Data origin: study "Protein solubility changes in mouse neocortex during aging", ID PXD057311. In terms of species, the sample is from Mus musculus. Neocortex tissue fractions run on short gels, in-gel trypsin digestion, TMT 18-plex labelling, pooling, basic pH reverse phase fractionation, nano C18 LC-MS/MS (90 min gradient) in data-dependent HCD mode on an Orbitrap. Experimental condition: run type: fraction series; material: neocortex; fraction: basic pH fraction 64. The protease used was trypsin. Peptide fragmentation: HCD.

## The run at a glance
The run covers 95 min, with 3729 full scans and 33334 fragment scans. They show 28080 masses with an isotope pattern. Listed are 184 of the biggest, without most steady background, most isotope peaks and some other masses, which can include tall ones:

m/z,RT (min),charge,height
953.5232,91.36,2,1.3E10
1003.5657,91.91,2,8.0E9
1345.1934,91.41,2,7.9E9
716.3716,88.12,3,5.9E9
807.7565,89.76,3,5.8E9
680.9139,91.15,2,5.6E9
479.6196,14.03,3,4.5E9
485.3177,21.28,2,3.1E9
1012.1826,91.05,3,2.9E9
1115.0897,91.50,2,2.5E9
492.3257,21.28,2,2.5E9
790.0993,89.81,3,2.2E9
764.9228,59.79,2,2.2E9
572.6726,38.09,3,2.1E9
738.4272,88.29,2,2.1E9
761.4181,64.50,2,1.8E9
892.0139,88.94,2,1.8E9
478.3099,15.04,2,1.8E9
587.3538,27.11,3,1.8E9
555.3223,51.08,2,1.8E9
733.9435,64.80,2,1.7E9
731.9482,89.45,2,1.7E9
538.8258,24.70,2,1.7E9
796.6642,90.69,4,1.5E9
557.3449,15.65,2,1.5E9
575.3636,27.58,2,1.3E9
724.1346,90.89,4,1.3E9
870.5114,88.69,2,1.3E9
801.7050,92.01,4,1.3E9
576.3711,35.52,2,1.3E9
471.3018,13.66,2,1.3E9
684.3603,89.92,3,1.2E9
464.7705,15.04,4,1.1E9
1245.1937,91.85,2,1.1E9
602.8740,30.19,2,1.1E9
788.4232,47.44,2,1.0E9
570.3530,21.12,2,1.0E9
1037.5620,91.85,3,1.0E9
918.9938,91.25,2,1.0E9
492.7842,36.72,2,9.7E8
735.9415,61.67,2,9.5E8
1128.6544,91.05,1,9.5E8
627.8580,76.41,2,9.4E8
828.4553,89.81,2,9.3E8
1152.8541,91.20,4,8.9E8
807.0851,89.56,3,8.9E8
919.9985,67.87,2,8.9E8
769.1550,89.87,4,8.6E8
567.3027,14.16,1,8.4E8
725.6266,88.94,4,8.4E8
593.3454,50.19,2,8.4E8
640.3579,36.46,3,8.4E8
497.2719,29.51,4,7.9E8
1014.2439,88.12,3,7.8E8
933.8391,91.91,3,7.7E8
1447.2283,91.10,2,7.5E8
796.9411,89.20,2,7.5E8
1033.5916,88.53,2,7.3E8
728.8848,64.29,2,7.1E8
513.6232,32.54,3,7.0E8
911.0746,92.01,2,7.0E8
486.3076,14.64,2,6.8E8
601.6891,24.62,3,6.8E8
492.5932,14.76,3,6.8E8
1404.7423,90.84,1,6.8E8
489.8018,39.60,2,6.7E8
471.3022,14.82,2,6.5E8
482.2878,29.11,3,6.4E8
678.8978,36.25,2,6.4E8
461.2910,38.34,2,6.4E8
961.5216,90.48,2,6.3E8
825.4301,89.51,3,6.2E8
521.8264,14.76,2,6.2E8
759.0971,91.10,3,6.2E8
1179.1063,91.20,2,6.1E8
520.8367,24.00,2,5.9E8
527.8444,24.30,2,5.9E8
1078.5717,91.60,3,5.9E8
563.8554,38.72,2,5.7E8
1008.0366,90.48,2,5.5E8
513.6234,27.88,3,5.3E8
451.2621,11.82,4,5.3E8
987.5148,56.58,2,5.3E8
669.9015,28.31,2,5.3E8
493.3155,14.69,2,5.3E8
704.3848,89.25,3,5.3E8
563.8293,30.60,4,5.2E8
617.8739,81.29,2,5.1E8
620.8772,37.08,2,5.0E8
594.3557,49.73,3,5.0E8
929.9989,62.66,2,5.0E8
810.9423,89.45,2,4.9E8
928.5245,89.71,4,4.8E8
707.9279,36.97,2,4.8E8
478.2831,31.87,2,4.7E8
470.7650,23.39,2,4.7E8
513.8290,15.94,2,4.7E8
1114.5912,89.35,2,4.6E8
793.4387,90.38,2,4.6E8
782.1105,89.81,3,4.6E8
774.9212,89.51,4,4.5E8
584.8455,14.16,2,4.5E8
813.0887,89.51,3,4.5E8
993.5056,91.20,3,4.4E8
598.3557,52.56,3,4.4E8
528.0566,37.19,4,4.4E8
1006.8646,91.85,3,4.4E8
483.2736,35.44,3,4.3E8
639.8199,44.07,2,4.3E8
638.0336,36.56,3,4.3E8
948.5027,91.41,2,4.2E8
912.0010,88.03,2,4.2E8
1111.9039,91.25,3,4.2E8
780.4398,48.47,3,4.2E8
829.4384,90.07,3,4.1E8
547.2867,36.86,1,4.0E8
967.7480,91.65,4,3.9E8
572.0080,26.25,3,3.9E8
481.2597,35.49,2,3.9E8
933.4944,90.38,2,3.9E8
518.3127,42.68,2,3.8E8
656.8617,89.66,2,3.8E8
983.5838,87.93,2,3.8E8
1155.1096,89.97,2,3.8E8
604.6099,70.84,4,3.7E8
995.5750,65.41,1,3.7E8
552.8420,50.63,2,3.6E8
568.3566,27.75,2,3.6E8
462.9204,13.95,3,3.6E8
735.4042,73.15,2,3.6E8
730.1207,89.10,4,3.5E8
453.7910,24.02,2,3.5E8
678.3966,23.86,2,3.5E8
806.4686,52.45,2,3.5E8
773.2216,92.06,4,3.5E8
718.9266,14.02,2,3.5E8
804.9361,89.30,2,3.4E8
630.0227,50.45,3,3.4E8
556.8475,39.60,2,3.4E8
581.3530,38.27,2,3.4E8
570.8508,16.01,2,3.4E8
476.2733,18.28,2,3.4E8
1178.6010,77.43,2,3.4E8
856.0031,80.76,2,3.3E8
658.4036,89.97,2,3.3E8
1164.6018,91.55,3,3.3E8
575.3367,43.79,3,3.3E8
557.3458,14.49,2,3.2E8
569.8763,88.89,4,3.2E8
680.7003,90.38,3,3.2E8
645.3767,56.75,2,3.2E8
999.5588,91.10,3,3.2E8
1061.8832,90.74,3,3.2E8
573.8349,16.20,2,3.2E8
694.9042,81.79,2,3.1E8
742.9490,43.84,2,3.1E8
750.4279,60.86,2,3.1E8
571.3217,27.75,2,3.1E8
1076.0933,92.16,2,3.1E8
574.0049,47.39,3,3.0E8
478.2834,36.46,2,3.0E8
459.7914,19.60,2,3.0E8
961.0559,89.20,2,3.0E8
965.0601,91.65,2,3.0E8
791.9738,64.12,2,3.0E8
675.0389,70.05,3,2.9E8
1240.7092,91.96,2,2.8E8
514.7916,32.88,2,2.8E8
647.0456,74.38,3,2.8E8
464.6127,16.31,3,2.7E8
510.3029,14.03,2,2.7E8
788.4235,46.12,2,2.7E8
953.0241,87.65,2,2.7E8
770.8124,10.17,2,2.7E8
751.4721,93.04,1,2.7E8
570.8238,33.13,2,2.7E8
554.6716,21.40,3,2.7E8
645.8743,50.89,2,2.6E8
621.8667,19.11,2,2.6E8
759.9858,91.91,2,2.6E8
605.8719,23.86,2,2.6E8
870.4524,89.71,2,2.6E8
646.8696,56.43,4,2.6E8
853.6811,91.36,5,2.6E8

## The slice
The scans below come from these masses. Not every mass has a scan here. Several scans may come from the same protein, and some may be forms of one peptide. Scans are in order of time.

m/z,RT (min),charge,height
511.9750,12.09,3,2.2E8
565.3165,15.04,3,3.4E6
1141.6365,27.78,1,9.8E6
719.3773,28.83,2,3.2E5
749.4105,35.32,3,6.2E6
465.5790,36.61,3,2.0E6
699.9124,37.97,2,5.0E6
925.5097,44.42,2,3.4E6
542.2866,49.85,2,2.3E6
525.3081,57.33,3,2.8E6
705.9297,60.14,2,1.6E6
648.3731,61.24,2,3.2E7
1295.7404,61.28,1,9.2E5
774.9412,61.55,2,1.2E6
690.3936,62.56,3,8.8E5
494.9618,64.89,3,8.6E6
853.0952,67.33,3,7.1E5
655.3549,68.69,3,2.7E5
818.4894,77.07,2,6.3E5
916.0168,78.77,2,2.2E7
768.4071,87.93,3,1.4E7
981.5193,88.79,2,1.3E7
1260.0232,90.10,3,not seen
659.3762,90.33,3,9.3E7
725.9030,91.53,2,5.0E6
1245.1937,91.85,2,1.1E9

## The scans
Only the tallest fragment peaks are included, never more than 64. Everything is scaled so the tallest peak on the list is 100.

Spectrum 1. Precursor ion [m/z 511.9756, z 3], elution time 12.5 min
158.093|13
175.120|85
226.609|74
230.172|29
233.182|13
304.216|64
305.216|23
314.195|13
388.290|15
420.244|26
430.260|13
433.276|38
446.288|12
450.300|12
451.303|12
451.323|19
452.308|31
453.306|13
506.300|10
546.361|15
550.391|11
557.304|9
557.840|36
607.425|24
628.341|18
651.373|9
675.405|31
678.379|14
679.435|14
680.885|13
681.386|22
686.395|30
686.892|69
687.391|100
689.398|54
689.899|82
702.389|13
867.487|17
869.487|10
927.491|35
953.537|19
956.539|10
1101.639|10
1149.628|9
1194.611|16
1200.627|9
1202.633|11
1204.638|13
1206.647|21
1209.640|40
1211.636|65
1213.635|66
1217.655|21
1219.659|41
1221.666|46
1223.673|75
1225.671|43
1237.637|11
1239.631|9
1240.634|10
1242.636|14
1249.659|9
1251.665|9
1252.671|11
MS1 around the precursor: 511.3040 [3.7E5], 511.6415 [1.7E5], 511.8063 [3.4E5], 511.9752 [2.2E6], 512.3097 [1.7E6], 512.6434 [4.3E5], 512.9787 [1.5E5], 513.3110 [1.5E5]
Leading candidate: (tmtpro)-QIEHDK(tmtpro)R, probable; alternatively (tmtpro)-QLEDHK(tmtpro)R, unlikely
Another sequence also explains some of the peaks.
Explained peaks under the best match:
- 158.093: y1-NH3
- 175.120: y1
- 304.216: y2++
- 305.216: tag ion
- 430.260: y4++
- 433.276: b1
- 506.300: p-NH3+++
- 546.361: b2
- 607.425: y2
- 675.405: b3
- 927.491: b5
- 1101.639: y6

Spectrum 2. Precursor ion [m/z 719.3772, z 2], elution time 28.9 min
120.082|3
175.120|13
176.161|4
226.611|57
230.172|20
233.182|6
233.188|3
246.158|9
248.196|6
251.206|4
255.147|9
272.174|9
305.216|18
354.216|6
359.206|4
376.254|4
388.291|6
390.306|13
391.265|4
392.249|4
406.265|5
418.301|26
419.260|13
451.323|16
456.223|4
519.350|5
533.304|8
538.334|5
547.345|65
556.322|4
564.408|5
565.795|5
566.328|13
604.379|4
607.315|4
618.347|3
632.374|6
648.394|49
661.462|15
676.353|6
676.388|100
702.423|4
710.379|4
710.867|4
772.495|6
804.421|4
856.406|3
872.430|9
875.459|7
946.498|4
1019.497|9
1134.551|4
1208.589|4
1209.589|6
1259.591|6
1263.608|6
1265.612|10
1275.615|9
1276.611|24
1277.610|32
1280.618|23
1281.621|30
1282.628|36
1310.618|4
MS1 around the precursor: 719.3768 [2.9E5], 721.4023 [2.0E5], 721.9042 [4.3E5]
Leading candidate: (tmtpro)-NFPNSTNSPR, probable
Explained peaks:
- 120.082: Imm-F
- 175.120: y1
- 255.147: y2-NH3
- 272.174: y2
- 305.216: tag ion
- 359.206: y3
- 391.265: a1
- 419.260: b1
- 456.223: y4-NH3
- 538.334: a2
- 566.328: b2
- 710.379: p-H2O++
- 710.867: p-NH3++
- 872.430: y8
- 1019.497: y9

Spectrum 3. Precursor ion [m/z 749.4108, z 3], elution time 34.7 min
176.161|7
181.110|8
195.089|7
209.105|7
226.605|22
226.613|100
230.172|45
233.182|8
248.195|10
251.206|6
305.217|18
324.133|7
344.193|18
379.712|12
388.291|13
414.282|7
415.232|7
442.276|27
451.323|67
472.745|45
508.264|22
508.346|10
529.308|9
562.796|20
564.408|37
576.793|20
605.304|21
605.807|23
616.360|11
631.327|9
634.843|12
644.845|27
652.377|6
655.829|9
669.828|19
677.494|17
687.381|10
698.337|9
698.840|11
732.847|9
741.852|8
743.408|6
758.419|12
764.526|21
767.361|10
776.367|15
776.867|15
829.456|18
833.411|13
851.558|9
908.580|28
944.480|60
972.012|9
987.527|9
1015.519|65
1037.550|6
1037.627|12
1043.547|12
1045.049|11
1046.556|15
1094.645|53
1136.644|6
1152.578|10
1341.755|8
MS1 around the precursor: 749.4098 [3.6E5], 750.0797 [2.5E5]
Leading candidate: (tmtpro)-HSSAAADAHGEGSSLLK(tmtpro), confident
Explained peaks:
- 181.110: int AH-CO
- 195.089: int HG
- 209.105: int AH
- 305.217: tag ion
- 324.133: int DAH
- 344.193: b4++
- 379.712: b5++
- 414.282: a1
- 415.232: b6++
- 442.276: b1
- 451.323: y1
- 472.745: b7++
- 508.264: b8++
- 529.308: b2
- 564.408: y2
- 576.793: b9++
- 605.304: b10++
- 605.807: b10++ M+1
- 616.360: y9++
- 669.828: b11++
- 677.494: y3
- 687.381: b4
- 698.337: b12++
- 698.840: b12++ M+1
- 732.847: b13-H2O++
- 741.852: b13++
- 743.408: p-H2O+++
- 758.419: b5
- 764.526: y4
- 776.367: b14-H2O++
- 776.867: b14-H2O++ M+1
- 829.456: b6
- 851.558: y5
- 908.580: y6
- 944.480: b7
- 987.527: a8
- 1015.519: b8
- 1037.627: y7
- 1094.645: y8
- 1152.578: b9

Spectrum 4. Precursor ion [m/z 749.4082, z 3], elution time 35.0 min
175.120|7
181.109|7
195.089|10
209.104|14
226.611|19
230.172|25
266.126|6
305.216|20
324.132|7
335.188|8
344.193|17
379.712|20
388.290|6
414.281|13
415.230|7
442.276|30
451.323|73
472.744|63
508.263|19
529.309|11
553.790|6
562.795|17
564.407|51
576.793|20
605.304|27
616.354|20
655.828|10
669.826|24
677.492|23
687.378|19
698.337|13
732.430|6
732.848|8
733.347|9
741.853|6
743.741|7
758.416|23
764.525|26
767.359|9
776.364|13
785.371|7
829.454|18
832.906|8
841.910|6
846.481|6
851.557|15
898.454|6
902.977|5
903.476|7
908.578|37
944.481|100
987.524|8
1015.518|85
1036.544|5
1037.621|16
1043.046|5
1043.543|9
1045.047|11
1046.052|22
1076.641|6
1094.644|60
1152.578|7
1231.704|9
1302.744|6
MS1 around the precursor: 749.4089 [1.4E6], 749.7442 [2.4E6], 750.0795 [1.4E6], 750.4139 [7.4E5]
The same precursor as scan 3 and at about the same time. The peaks in common include scan 3's y2, y3, y4, y5, y6, y7, y8 and y9++.
Leading candidate: (tmtpro)-HSSAAADAHGEGSSLLK(tmtpro), confident
Explained peaks:
- 181.109: int AH-CO
- 195.089: int HG
- 209.104: int AH
- 266.126: int AHG
- 305.216: tag ion
- 324.132: int DAH
- 335.188: b4-H2O++
- 344.193: b4++
- 379.712: b5++
- 414.281: a1
- 415.230: b6++
- 442.276: b1
- 451.323: y1
- 472.744: b7++
- 508.263: b8++
- 529.309: b2
- 564.407: y2
- 576.793: b9++
- 605.304: b10++
- 616.354: y9++
- 669.826: b11++
- 677.492: y3
- 687.378: b4
- 698.337: b12++
- 732.848: b13-H2O++
- 733.347: b13-H2O++ M+1
- 741.853: b13++
- 743.741: p-NH3+++
- 758.416: b5
- 764.525: y4
- 776.364: b14-H2O++
- 785.371: b14++
- 829.454: b6
- 832.906: b15-H2O++
- 841.910: b15++
- 851.557: y5
- 898.454: b16++
- 902.977: y16++
- 903.476: y16++ M+1
- 908.578: y6
- 944.481: b7
- 987.524: a8
- 1015.518: b8
- 1037.621: y7
- 1076.641: y8-H2O
- 1094.644: y8
- 1152.578: b9
- 1231.704: y9
- 1302.744: y10

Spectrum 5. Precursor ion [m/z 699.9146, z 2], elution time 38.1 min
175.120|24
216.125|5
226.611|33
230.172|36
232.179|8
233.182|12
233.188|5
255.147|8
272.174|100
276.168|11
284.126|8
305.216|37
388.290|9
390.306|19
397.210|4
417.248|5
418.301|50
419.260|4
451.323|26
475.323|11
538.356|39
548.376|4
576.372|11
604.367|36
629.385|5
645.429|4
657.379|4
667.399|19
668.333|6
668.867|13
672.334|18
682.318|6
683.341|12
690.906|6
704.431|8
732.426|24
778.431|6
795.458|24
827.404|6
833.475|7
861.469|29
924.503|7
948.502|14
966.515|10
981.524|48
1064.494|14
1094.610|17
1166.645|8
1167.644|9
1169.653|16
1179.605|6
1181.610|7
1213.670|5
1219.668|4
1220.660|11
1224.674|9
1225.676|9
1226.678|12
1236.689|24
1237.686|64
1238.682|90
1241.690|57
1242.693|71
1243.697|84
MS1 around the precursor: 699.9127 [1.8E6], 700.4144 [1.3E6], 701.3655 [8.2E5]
Leading candidate: (tmtpro)-LGEQESK(tmtpro), confident
Explained peaks:
- 305.216: tag ion
- 390.306: a1
- 418.301: b1
- 451.323: y1
- 475.323: b2
- 538.356: y2
- 576.372: a3
- 604.367: b3
- 667.399: y3
- 690.906: p-H2O++
- 704.431: a4
- 732.426: b4
- 778.431: y4-NH3
- 795.458: y4
- 833.475: a5
- 861.469: b5
- 924.503: y5
- 948.502: b6
- 981.524: y6

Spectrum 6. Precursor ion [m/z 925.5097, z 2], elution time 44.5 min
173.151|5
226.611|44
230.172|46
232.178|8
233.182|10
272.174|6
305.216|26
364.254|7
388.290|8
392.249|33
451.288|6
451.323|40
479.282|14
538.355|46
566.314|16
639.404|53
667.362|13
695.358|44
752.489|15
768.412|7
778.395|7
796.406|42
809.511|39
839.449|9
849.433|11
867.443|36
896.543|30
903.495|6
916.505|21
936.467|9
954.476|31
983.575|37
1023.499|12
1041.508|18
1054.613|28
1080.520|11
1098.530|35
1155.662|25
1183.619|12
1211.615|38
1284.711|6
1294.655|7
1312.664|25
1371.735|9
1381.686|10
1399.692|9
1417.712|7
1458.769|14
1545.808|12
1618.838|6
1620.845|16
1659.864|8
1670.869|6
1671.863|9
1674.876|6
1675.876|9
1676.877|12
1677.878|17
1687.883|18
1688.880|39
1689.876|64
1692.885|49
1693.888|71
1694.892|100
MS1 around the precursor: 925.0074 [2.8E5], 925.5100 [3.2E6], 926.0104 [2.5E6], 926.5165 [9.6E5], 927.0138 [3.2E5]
Leading candidate: (tmtpro)-SSSETASSGLTSK(tmtpro), confident
Explained peaks:
- 305.216: tag ion
- 364.254: a1
- 392.249: b1
- 451.288: a2
- 451.323: y1
- 479.282: b2
- 538.355: y2
- 566.314: b3
- 639.404: y3
- 667.362: a4
- 695.358: b4
- 752.489: y4
- 768.412: a5
- 778.395: b5-H2O
- 796.406: b5
- 809.511: y5
- 839.449: a6
- 849.433: b6-H2O
- 867.443: b6
- 896.543: y6
- 916.505: p-H2O++
- 936.467: b7-H2O
- 954.476: b7
- 983.575: y7
- 1023.499: b8-H2O
- 1041.508: b8
- 1054.613: y8
- 1080.520: b9-H2O
- 1098.530: b9
- 1155.662: y9
- 1183.619: a10
- 1211.615: b10
- 1284.711: y10
- 1294.655: b11-H2O
- 1312.664: b11
- 1371.735: y11
- 1381.686: b12-H2O
- 1399.692: b12
- 1458.769: y12

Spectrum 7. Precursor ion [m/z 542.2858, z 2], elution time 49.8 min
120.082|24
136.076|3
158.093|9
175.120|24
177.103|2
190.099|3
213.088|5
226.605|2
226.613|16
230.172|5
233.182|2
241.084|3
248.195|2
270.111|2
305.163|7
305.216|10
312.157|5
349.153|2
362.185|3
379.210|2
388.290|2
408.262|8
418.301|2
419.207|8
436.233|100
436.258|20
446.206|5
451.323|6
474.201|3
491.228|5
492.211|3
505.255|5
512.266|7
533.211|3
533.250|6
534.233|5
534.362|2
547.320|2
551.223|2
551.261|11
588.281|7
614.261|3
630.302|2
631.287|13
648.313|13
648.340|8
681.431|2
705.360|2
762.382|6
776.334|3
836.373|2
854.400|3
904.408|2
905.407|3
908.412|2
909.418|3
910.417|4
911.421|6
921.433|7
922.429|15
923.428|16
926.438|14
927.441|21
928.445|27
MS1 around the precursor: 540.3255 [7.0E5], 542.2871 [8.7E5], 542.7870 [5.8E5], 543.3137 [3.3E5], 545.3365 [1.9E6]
Leading candidate: (tmtpro)-MPDGGFR, confident
Explained peaks:
- 120.082: Imm-F
- 158.093: y1-NH3
- 175.120: y1
- 213.088: int PD
- 270.111: int PDG
- 305.163: y2-NH3
- 305.216: tag ion
- 362.185: y3-NH3
- 379.210: y3
- 408.262: a1
- 419.207: y4-NH3
- 436.233: y4
- 436.258: b1
- 474.201: int PDGGF
- 533.250: y5-H2O
- 534.233: y5-NH3
- 551.261: y5
- 630.302: y6-H2O
- 631.287: y6-NH3
- 648.313: y6
- 648.340: b3
- 705.360: b4
- 762.382: b5

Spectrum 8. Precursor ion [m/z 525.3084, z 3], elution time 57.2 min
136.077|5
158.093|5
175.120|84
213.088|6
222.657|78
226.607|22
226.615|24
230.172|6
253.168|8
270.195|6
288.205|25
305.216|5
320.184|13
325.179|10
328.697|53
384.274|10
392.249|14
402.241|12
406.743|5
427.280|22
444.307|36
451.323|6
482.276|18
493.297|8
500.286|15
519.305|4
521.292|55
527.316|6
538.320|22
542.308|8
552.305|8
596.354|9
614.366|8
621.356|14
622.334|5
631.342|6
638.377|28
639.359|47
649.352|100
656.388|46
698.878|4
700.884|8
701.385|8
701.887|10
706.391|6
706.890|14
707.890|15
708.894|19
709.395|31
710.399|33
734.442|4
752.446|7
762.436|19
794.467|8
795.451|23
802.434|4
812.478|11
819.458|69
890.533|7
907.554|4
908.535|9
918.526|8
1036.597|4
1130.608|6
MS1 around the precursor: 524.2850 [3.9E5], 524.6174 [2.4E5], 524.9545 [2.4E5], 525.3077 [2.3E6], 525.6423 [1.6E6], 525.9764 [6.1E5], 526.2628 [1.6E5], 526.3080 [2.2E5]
Leading candidate: (tmtpro)-SEQLGVPDLRR, confident
Explained peaks:
- 158.093: y1-NH3
- 175.120: y1
- 213.088: int PD
- 222.657: y3++
- 270.195: int LR
- 305.216: tag ion
- 320.184: y5-NH3++
- 328.697: y5++
- 392.249: b1
- 406.743: y7++
- 427.280: y3-NH3
- 444.307: y3
- 482.276: int PDLR
- 493.297: a2
- 519.305: p-H2O+++
- 521.292: b2
- 527.316: y9++
- 542.308: y4-NH3
- 621.356: a3
- 631.342: b3-H2O
- 638.377: y5-H2O
- 639.359: y5-NH3
- 649.352: b3
- 656.388: y5
- 734.442: a4
- 762.436: b4
- 794.467: y7-H2O
- 795.451: y7-NH3
- 802.434: b5-NH3
- 812.478: y7
- 819.458: b5
- 890.533: a6
- 907.554: y8-H2O
- 908.535: y8-NH3
- 918.526: b6
- 1036.597: y9-NH3
- 1130.608: b8

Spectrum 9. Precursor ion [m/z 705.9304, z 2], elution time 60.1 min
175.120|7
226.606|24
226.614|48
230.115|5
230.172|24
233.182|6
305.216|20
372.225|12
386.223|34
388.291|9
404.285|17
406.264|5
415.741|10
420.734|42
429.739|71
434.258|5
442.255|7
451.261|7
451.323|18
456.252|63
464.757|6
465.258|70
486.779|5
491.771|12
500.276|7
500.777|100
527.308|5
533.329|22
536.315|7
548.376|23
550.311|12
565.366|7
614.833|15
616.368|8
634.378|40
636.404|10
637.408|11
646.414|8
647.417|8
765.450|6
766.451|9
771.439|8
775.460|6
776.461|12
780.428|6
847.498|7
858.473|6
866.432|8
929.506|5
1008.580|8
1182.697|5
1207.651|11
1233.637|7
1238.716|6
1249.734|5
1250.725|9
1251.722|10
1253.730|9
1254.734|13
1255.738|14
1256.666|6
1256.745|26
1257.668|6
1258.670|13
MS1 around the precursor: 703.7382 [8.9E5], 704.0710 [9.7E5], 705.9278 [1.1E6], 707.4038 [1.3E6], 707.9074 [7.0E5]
Leading candidate: (tmtpro)-VEIEANK(tmtpro), probable
Explained peaks:
- 305.216: tag ion
- 404.285: b1
- 451.323: y1
- 533.329: b2
- 565.366: y2
- 636.404: y3
- 646.414: b3
- 765.450: y4
- 775.460: b4

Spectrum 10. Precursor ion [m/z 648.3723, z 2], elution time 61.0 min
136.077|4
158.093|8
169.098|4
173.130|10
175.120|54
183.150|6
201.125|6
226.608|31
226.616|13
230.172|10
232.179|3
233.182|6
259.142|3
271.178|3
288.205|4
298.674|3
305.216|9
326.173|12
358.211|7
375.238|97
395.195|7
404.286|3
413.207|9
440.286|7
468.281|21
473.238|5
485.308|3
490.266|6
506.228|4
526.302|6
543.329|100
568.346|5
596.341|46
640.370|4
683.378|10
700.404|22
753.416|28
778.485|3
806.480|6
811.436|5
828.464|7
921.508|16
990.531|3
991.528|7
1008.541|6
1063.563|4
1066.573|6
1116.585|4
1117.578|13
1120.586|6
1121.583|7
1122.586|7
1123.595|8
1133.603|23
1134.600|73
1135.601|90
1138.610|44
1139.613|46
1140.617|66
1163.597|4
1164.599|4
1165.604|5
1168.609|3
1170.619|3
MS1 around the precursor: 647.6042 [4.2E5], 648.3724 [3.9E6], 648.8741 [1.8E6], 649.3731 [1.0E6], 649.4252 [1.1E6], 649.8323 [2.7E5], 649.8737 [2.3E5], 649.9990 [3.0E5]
Leading candidate: (tmtpro)-YQPIDSIR, confident
Explained peaks:
- 136.077: Imm-Y
- 158.093: y1-NH3
- 175.120: y1
- 271.178: y2-NH3
- 288.205: y2
- 305.216: tag ion
- 326.173: int PID
- 358.211: y3-NH3
- 375.238: y3
- 413.207: int PIDS
- 440.286: a1
- 468.281: b1
- 473.238: y4-NH3
- 490.266: y4
- 568.346: a2
- 596.341: b2
- 683.378: y6-NH3
- 700.404: y6
- 778.485: a4
- 806.480: b4
- 811.436: y7-NH3
- 828.464: y7
- 921.508: b5
- 990.531: b6-H2O
- 1008.541: b6

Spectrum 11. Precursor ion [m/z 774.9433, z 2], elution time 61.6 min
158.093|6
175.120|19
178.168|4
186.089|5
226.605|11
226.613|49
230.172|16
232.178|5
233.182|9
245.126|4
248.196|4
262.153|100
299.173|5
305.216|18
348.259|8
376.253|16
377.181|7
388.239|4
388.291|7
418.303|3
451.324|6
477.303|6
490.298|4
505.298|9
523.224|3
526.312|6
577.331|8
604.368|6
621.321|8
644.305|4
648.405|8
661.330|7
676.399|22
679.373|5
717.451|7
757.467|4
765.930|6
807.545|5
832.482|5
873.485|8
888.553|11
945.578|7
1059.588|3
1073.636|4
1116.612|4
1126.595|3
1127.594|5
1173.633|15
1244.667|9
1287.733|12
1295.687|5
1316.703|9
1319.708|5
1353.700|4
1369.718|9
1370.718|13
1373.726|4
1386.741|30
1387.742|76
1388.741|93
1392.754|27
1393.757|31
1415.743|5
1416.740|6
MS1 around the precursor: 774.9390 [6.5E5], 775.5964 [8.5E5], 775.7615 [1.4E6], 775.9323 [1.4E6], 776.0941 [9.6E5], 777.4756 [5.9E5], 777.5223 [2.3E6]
Leading candidate: (tmtpro)-AGGSVVLGQVDSR, confident
Explained peaks:
- 158.093: y1-NH3
- 175.120: y1
- 245.126: y2-NH3
- 262.153: y2
- 299.173: int LGQ
- 305.216: tag ion
- 348.259: a1
- 376.253: b1
- 377.181: y3
- 490.298: b3
- 577.331: b4
- 644.305: y6-NH3
- 648.405: a5
- 661.330: y6
- 676.399: b5
- 873.485: y8
- 888.553: b7
- 945.578: b8
- 1059.588: y10
- 1073.636: b9
- 1116.612: y11
- 1173.633: y12
- 1287.733: b11

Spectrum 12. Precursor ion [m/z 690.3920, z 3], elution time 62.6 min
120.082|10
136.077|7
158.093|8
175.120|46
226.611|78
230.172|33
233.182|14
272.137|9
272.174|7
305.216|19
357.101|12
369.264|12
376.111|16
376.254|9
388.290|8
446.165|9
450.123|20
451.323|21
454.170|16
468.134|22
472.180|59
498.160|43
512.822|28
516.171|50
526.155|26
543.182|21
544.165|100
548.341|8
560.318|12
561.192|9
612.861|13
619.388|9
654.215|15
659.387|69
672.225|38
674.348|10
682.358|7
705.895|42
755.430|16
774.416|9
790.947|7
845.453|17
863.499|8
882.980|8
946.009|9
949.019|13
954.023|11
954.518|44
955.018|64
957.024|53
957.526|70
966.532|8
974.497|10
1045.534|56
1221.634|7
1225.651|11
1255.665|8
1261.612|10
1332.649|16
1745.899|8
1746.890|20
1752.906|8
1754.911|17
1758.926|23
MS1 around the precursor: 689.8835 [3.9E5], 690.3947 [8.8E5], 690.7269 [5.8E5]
Leading candidate: (tmtpro)-K(tmtpro)ATDAEADVASLNR, confident
Explained peaks:
- 158.093: y1-NH3
- 175.120: y1
- 272.137: y2-NH3
- 305.216: tag ion
- 369.264: b1++
- 512.822: b4++
- 548.341: b5++
- 560.318: y5
- 612.861: b6++
- 659.387: y6
- 705.895: b8++
- 755.430: b9++
- 774.416: y7
- 790.947: b10++
- 845.453: y8
- 974.497: y9
- 1045.534: y10
- 1261.612: y12
- 1332.649: y13

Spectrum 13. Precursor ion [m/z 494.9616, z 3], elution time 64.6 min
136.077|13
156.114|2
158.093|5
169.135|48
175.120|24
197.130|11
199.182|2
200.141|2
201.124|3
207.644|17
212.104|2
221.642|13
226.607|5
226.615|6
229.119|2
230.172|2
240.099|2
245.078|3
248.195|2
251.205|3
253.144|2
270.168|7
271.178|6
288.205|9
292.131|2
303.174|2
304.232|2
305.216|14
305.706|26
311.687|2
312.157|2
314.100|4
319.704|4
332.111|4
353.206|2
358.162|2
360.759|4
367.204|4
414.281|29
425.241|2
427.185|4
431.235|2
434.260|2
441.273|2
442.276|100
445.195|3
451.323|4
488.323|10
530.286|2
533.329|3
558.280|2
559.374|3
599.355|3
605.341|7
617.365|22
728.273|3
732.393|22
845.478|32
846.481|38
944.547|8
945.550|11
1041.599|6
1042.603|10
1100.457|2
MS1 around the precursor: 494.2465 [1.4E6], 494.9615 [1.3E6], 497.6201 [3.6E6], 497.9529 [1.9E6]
Leading candidate: (tmtpro)-HPVLDESLIR, confident
Explained peaks:
- 158.093: y1-NH3
- 169.135: int PV-CO
- 175.120: y1
- 197.130: int PV
- 201.124: int SL
- 221.642: b1++
- 229.119: int LD
- 245.078: int DE
- 270.168: b2++
- 271.178: y2-NH3
- 288.205: y2
- 305.216: tag ion
- 314.100: int DES-H2O
- 319.704: b3++
- 332.111: int DES
- 358.162: int LDE
- 414.281: a1
- 425.241: int PVLD
- 442.276: b1
- 445.195: int LDES
- 488.323: y4
- 599.355: y5-H2O
- 617.365: y5
- 732.393: y6
- 845.478: y7
- 944.547: y8
- 1041.599: y9

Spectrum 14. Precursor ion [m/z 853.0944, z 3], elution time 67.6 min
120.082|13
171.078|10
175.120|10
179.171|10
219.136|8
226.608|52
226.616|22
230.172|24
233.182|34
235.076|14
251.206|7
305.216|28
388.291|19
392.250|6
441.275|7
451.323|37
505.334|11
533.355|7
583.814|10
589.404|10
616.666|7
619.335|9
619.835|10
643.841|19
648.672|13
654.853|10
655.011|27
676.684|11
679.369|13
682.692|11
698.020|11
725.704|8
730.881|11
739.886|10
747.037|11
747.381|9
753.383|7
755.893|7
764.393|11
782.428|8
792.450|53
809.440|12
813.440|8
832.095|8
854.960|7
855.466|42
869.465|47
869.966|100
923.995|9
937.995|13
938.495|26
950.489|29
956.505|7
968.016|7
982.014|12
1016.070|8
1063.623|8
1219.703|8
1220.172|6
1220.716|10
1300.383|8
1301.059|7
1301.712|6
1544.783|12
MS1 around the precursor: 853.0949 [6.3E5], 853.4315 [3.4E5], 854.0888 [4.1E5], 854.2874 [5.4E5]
Leading candidate: (tmtpro)-SATSSAFSSRPGSPLHSM(ox)ETSL, probable
Explained peaks:
- 120.082: Imm-F
- 219.136: y2
- 305.216: tag ion
- 392.250: b1
- 643.841: b10++
- 764.393: b13++
- 809.440: b6
- 869.465: b15++
- 937.995: b16++
- 938.495: b7-H2O
- 956.505: b7

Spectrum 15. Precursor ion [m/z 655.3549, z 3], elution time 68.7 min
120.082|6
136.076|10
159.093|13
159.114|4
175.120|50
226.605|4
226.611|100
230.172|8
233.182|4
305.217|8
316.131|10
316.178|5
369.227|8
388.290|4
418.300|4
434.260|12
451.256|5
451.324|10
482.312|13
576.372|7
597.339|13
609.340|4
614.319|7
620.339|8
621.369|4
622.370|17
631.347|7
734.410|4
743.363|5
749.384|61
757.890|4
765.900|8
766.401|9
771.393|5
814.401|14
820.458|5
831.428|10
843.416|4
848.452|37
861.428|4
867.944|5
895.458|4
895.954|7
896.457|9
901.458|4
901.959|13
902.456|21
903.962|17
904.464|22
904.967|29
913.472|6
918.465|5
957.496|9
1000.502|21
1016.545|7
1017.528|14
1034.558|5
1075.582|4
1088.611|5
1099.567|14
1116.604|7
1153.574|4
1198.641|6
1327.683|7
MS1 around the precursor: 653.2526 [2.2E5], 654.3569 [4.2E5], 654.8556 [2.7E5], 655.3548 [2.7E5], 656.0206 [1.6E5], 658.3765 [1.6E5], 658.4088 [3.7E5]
Leading candidate: (tmtpro)-EWEVVSVAEYHRR, confident
Explained peaks:
- 136.076: Imm-Y
- 159.093: Imm-W
- 175.120: y1
- 305.217: tag ion
- 316.131: int WE
- 316.178: y4++
- 434.260: b1
- 451.256: y3-NH3
- 614.319: y4-NH3
- 620.339: b2
- 631.347: y4
- 743.363: y5-NH3
- 749.384: b3
- 765.900: y12++
- 766.401: y12++ M+1
- 814.401: y6-NH3
- 820.458: a4
- 831.428: y6
- 848.452: b4
- 913.472: y7-NH3
- 1000.502: y8-NH3
- 1016.545: b6-H2O
- 1017.528: y8
- 1034.558: b6
- 1099.567: y9-NH3
- 1116.604: y9
- 1198.641: y10-NH3
- 1327.683: y11-NH3

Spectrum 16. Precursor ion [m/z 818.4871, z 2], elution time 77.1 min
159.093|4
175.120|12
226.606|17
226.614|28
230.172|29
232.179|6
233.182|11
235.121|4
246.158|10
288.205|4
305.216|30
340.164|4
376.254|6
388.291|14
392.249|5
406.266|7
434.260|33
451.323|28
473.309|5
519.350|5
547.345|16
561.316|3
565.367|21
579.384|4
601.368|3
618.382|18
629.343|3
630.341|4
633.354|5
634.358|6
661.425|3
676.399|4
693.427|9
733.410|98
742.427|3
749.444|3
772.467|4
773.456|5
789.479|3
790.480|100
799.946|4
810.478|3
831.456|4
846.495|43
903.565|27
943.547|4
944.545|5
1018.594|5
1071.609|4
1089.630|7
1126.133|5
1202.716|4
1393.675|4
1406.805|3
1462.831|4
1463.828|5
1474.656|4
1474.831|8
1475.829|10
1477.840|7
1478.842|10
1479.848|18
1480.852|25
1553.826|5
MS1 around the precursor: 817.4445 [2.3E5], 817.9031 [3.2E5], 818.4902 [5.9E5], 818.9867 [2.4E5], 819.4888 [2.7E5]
Leading candidate: (tmtpro)-ELADLPQNK(tmtpro), confident
Explained peaks:
- 305.216: tag ion
- 340.164: int PQN
- 406.266: a1
- 434.260: b1
- 451.323: y1
- 519.350: a2
- 547.345: b2
- 565.367: y2
- 618.382: b3
- 676.399: y3-NH3
- 693.427: y3
- 733.410: b4
- 772.467: y4-H2O
- 773.456: y4-NH3
- 790.480: y4
- 846.495: b5
- 903.565: y5
- 943.547: b6
- 1018.594: y6
- 1071.609: b7
- 1089.630: y7
- 1202.716: y8

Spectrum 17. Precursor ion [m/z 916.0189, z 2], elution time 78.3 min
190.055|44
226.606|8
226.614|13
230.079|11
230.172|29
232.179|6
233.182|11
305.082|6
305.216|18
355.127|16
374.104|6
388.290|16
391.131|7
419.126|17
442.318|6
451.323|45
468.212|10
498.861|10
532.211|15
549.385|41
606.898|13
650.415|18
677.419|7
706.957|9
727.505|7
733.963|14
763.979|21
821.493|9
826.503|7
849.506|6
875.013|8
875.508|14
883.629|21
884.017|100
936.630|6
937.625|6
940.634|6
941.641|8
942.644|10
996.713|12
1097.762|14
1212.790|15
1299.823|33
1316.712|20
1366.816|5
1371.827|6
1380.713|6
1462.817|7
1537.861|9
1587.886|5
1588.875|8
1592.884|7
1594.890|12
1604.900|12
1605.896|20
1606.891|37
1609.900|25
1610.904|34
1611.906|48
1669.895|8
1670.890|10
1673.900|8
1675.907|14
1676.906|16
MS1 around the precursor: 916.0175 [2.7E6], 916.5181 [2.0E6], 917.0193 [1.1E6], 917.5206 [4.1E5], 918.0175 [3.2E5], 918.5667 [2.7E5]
Leading candidate: (ac)-M(ox)DNLSDTLK(tmtpro)K(tmtpro), confident
Explained peaks:
- 190.055: b1
- 305.082: b2
- 305.216: tag ion
- 355.127: b3-CH4SO
- 391.131: a3
- 419.126: b3
- 451.323: y1
- 468.212: b4-CH4SO
- 532.211: b4
- 606.898: y5++
- 650.415: y6++
- 706.957: y7++
- 763.979: y8++
- 821.493: y9++
- 883.629: y2
- 884.017: p-CH4SO++
- 996.713: y3
- 1097.762: y4
- 1212.790: y5
- 1299.823: y6
- 1316.712: b9-CH4SO
- 1380.713: b9

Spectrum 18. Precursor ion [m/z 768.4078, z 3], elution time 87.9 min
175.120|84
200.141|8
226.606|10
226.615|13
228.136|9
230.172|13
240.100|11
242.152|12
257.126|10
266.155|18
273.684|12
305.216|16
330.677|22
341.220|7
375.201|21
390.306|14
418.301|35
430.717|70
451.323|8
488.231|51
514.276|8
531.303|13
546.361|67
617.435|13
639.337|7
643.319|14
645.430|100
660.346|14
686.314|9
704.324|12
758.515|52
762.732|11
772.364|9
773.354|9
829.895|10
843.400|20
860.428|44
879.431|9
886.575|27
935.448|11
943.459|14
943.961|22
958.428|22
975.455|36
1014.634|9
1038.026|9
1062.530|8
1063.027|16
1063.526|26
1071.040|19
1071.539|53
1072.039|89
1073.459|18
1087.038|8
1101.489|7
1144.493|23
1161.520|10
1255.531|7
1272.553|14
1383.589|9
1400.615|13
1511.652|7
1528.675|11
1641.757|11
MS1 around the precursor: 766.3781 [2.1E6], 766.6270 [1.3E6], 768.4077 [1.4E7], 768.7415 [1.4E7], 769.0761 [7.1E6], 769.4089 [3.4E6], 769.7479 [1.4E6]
Leading candidate: (tmtpro)-IQVLQQQADDAEERAER, confident
Explained peaks:
- 175.120: y1
- 200.141: int QV-CO
- 228.136: int QV
- 242.152: int LQ
- 257.126: int QQ
- 266.155: y4++
- 305.216: tag ion
- 330.677: y5++
- 341.220: int QVL
- 375.201: y3
- 390.306: a1
- 418.301: b1
- 430.717: y7++
- 488.231: y8++
- 514.276: y4-NH3
- 531.303: y4
- 546.361: b2
- 617.435: a3
- 643.319: y5-NH3
- 645.430: b3
- 660.346: y5
- 758.515: b4
- 762.732: p-NH3+++
- 772.364: y6-NH3
- 773.354: y13++
- 829.895: y14++
- 843.400: y7-NH3
- 860.428: y7
- 879.431: y15++
- 886.575: b5
- 943.459: y16++
- 943.961: y16++ M+1
- 958.428: y8-NH3
- 975.455: y8
- 1014.634: b6
- 1073.459: y9-NH3
- 1144.493: y10-NH3
- 1161.520: y10
- 1272.553: y11-NH3
- 1400.615: y12-NH3
- 1528.675: y13-NH3
- 1641.757: y14-NH3

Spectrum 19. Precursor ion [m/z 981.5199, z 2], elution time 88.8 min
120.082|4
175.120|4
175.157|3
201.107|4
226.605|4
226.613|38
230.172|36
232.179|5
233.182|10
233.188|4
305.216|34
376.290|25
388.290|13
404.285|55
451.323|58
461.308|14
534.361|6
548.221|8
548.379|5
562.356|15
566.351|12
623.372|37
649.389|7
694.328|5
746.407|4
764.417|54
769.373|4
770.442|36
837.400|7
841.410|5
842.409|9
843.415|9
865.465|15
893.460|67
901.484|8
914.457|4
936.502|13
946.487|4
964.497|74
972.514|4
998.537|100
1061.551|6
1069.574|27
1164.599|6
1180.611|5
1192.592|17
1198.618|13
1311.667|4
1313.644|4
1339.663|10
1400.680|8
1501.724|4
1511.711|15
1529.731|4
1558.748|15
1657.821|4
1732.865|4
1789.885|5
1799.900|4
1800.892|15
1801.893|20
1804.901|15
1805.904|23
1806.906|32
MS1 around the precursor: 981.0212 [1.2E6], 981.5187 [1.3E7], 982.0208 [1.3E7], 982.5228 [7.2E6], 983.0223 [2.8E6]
Leading candidate: (tmtpro)-VGTSDEAPMFGDK(tmtpro), confident
Explained peaks:
- 120.082: Imm-F
- 305.216: tag ion
- 376.290: a1
- 404.285: b1
- 451.323: y1
- 461.308: b2
- 534.361: a3
- 548.221: int PMFGD
- 562.356: b3
- 566.351: y2
- 623.372: y3
- 649.389: b4
- 746.407: b5-H2O
- 764.417: b5
- 770.442: y4
- 865.465: a6
- 893.460: b6
- 901.484: y5
- 936.502: a7
- 946.487: b7-H2O
- 964.497: b7
- 972.514: p-H2O++
- 998.537: y6
- 1061.551: b8
- 1069.574: y7
- 1164.599: a9
- 1180.611: y8-H2O
- 1192.592: b9
- 1198.618: y8
- 1311.667: a10
- 1313.644: y9
- 1339.663: b10
- 1400.680: y10
- 1501.724: y11
- 1511.711: b12
- 1558.748: y12

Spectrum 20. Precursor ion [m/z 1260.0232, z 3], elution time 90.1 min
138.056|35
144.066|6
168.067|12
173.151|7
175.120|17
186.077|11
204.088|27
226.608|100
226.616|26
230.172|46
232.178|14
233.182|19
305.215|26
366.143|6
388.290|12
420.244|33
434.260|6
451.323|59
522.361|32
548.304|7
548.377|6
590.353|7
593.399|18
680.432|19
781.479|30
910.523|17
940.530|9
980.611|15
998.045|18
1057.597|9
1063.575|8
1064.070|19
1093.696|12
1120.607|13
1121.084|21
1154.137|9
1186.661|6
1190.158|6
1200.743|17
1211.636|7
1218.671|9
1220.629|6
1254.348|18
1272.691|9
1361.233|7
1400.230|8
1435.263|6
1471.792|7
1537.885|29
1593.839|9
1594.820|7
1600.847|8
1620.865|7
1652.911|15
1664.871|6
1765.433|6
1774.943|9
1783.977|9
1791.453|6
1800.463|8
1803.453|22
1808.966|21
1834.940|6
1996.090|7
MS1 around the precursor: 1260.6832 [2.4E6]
Leading candidate: (tmtpro)-DQK(tmtpro)LSELDDRADALQAGASQFETSAAK(tmtpro), probable
Explained peaks:
- 305.215: tag ion
- 420.244: b1
- 451.323: y1
- 522.361: y2
- 548.304: b2
- 593.399: y3
- 680.432: y4
- 781.479: y5
- 910.523: y6
- 940.530: b11++
- 980.611: b3
- 998.045: b12++
- 1057.597: y7
- 1063.575: y18++
- 1064.070: y18++ M+1
- 1093.696: b4
- 1121.084: y19++
- 1154.137: b15++
- 1254.348: p-NH3+++
- 1272.691: y9
- 1361.233: b20++
- 1471.792: y12
- 1537.885: b8
- 1652.911: b9
- 1783.977: y15

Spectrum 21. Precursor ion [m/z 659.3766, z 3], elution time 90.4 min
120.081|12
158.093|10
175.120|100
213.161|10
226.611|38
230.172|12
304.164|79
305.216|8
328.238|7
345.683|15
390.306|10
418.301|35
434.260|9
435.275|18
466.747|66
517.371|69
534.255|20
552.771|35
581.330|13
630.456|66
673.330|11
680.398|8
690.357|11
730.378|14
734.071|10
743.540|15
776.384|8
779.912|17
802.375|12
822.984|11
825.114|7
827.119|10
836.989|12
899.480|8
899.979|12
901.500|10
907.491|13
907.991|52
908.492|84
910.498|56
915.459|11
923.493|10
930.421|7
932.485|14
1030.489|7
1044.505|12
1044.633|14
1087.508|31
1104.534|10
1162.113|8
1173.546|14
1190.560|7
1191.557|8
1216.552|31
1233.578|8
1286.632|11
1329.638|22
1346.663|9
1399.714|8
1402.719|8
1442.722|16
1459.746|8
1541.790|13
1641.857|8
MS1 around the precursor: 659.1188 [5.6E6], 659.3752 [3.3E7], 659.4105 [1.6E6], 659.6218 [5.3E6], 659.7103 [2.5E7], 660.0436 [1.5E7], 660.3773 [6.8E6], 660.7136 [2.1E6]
Leading candidate: (tmtpro)-LVIIEGDLERTEER, confident
Explained peaks:
- 158.093: y1-NH3
- 175.120: y1
- 213.161: int VI
- 304.164: y2
- 305.216: tag ion
- 345.683: y5++
- 390.306: a1
- 418.301: b1
- 466.747: y7++
- 517.371: b2
- 534.255: y4
- 552.771: y9++
- 630.456: b3
- 673.330: y5-NH3
- 690.357: y5
- 730.378: y12++
- 743.540: b4
- 779.912: y13++
- 802.375: y6-NH3
- 836.989: b12++
- 901.500: b13++
- 915.459: y7-NH3
- 932.485: y7
- 1030.489: y8-NH3
- 1044.633: b7
- 1087.508: y9-NH3
- 1104.534: y9
- 1216.552: y10-NH3
- 1233.578: y10
- 1329.638: y11-NH3
- 1346.663: y11
- 1442.722: y12-NH3
- 1459.746: y12
- 1541.790: y13-NH3

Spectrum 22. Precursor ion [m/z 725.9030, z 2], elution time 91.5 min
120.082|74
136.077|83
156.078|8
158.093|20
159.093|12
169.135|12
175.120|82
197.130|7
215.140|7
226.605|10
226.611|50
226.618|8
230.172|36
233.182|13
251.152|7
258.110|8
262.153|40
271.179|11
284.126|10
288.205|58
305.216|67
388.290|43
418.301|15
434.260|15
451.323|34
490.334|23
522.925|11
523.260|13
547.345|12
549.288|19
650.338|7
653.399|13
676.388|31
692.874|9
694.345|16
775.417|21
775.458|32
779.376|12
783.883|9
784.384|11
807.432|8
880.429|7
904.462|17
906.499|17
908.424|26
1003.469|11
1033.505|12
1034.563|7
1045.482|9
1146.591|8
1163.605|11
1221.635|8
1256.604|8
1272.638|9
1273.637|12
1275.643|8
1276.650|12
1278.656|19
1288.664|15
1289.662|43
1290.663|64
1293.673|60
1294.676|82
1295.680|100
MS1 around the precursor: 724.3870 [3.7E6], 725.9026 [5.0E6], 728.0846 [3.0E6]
Leading candidate: (tmtpro)-LEEVMQELR, confident
Explained peaks:
- 158.093: y1-NH3
- 175.120: y1
- 271.179: y2-NH3
- 288.205: y2
- 305.216: tag ion
- 418.301: b1
- 547.345: b2
- 676.388: b3
- 775.417: y6
- 775.458: b4
- 904.462: y7
- 906.499: b5
- 1033.505: y8
- 1034.563: b6
- 1163.605: b7

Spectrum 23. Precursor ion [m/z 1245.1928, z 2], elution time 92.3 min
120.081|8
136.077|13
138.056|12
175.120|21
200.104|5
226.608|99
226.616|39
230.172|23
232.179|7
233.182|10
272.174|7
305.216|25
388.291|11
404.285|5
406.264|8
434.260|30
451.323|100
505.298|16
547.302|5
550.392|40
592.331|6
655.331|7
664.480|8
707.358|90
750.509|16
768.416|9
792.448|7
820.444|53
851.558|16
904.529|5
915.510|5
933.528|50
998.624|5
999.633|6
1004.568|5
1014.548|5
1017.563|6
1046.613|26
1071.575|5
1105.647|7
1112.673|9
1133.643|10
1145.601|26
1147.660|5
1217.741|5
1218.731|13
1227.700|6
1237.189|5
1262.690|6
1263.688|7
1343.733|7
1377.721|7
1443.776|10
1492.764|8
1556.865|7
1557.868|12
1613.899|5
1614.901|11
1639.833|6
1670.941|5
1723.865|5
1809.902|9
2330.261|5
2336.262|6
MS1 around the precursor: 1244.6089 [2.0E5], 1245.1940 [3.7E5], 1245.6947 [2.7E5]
Leading candidate: (tmtpro)-EASDIILTDDNFTSIVK(tmtpro), confident
Explained peaks:
- 120.081: Imm-F
- 305.216: tag ion
- 406.264: a1
- 434.260: b1
- 451.323: y1
- 505.298: b2
- 550.392: y2
- 592.331: b3
- 707.358: b4
- 750.509: y4
- 792.448: a5
- 820.444: b5
- 851.558: y5
- 915.510: b6-H2O
- 933.528: b6
- 998.624: y6
- 999.633: y6 M+1
- 1046.613: b7
- 1112.673: y7
- 1147.660: b8
- 1227.700: y8
- 1262.690: b9
- 1263.688: b9 M+1
- 1377.721: b10
- 1443.776: y10
- 1556.865: y11
- 1557.868: y11 M+1

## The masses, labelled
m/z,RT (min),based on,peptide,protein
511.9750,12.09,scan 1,(tmtpro)-QIEHDK(tmtpro)R,Rap1gds1
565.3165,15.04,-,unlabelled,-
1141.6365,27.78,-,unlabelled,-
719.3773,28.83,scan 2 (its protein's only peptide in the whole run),(tmtpro)-NFPNSTNSPR,Xiap (rests on one peptide)
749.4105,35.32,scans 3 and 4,(tmtpro)-HSSAAADAHGEGSSLLK(tmtpro),Oxr1
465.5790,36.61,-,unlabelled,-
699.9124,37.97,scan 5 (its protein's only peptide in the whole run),(tmtpro)-LGEQESK(tmtpro),Kpna6 (rests on one peptide)
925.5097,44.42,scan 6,(tmtpro)-SSSETASSGLTSK(tmtpro),Cdkn2aip
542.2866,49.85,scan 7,(tmtpro)-MPDGGFR,Atp2b3
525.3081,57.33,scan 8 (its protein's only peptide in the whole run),(tmtpro)-SEQLGVPDLRR,Mtr (rests on one peptide)
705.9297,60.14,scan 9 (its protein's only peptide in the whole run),(tmtpro)-VEIEANK(tmtpro),Pdzd8 (rests on one peptide)
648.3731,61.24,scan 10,(tmtpro)-YQPIDSIR,Ano10
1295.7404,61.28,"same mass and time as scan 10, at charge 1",(tmtpro)-YQPIDSIR,Ano10
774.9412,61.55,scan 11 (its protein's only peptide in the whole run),(tmtpro)-AGGSVVLGQVDSR,Dtx4 (rests on one peptide)
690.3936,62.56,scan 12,(tmtpro)-K(tmtpro)ATDAEADVASLNR,a variant or close relative of Tpm3-rs7
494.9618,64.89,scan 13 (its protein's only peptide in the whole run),(tmtpro)-HPVLDESLIR,Sun1 (rests on one peptide)
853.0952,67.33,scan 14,(tmtpro)-SATSSAFSSRPGSPLHSM(ox)ETSL,Atp2b3
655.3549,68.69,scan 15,(tmtpro)-EWEVVSVAEYHRR,Oxr1
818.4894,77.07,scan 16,(tmtpro)-ELADLPQNK(tmtpro),Cdkn2aip
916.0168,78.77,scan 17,(ac)-M(ox)DNLSDTLK(tmtpro)K(tmtpro),Rap1gds1
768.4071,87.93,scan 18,(tmtpro)-IQVLQQQADDAEERAER,Tpm3-rs7
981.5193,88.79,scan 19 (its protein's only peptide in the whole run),(tmtpro)-VGTSDEAPMFGDK(tmtpro),Fkbp5 (rests on one peptide)
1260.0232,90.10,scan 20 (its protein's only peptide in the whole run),(tmtpro)-DQK(tmtpro)LSELDDRADALQAGASQFETSAAK(tmtpro),Vamp2 (or a close relative) (rests on one peptide)
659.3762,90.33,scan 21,(tmtpro)-LVIIEGDLERTEER,Tpm3-rs7
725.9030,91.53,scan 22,(tmtpro)-LEEVMQELR,Coro1b
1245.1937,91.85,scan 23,(tmtpro)-EASDIILTDDNFTSIVK(tmtpro),Atp2b3 (or a close relative)

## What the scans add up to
- Scans 1 and 17: 2 peptides of Rap1 GTPase-GDP dissociation stimulator 1 (Rap1gds1, E9Q912). These scans cover residues 1-10 and 235-241 of its 607 residues.
- Scans 3, 4 and 15: 2 peptides of Oxidation resistance protein 1 (Oxr1, Q4KMM3). These scans cover residues 524-540 and 643-655 of its 866 residues.
- Scans 6 and 16: 2 peptides of CDKN2A-interacting protein (Cdkn2aip, Q8BI72). These scans cover residues 304-316 and 470-478 of its 563 residues.
- Scans 7, 14 and 23: 3 peptides of Calcium-transporting ATPase (Atp2b3, Q0VF55). These scans cover residues 589-595, 821-837 and 1199-1220 of its 1220 residues. 1 of the peptides could also come from a close relative.
- Scans 12, 18 and 21: 3 peptides of Tropomyosin 3, related sequence 7 (Tpm3-rs7, D3Z2H9) or of its close relatives.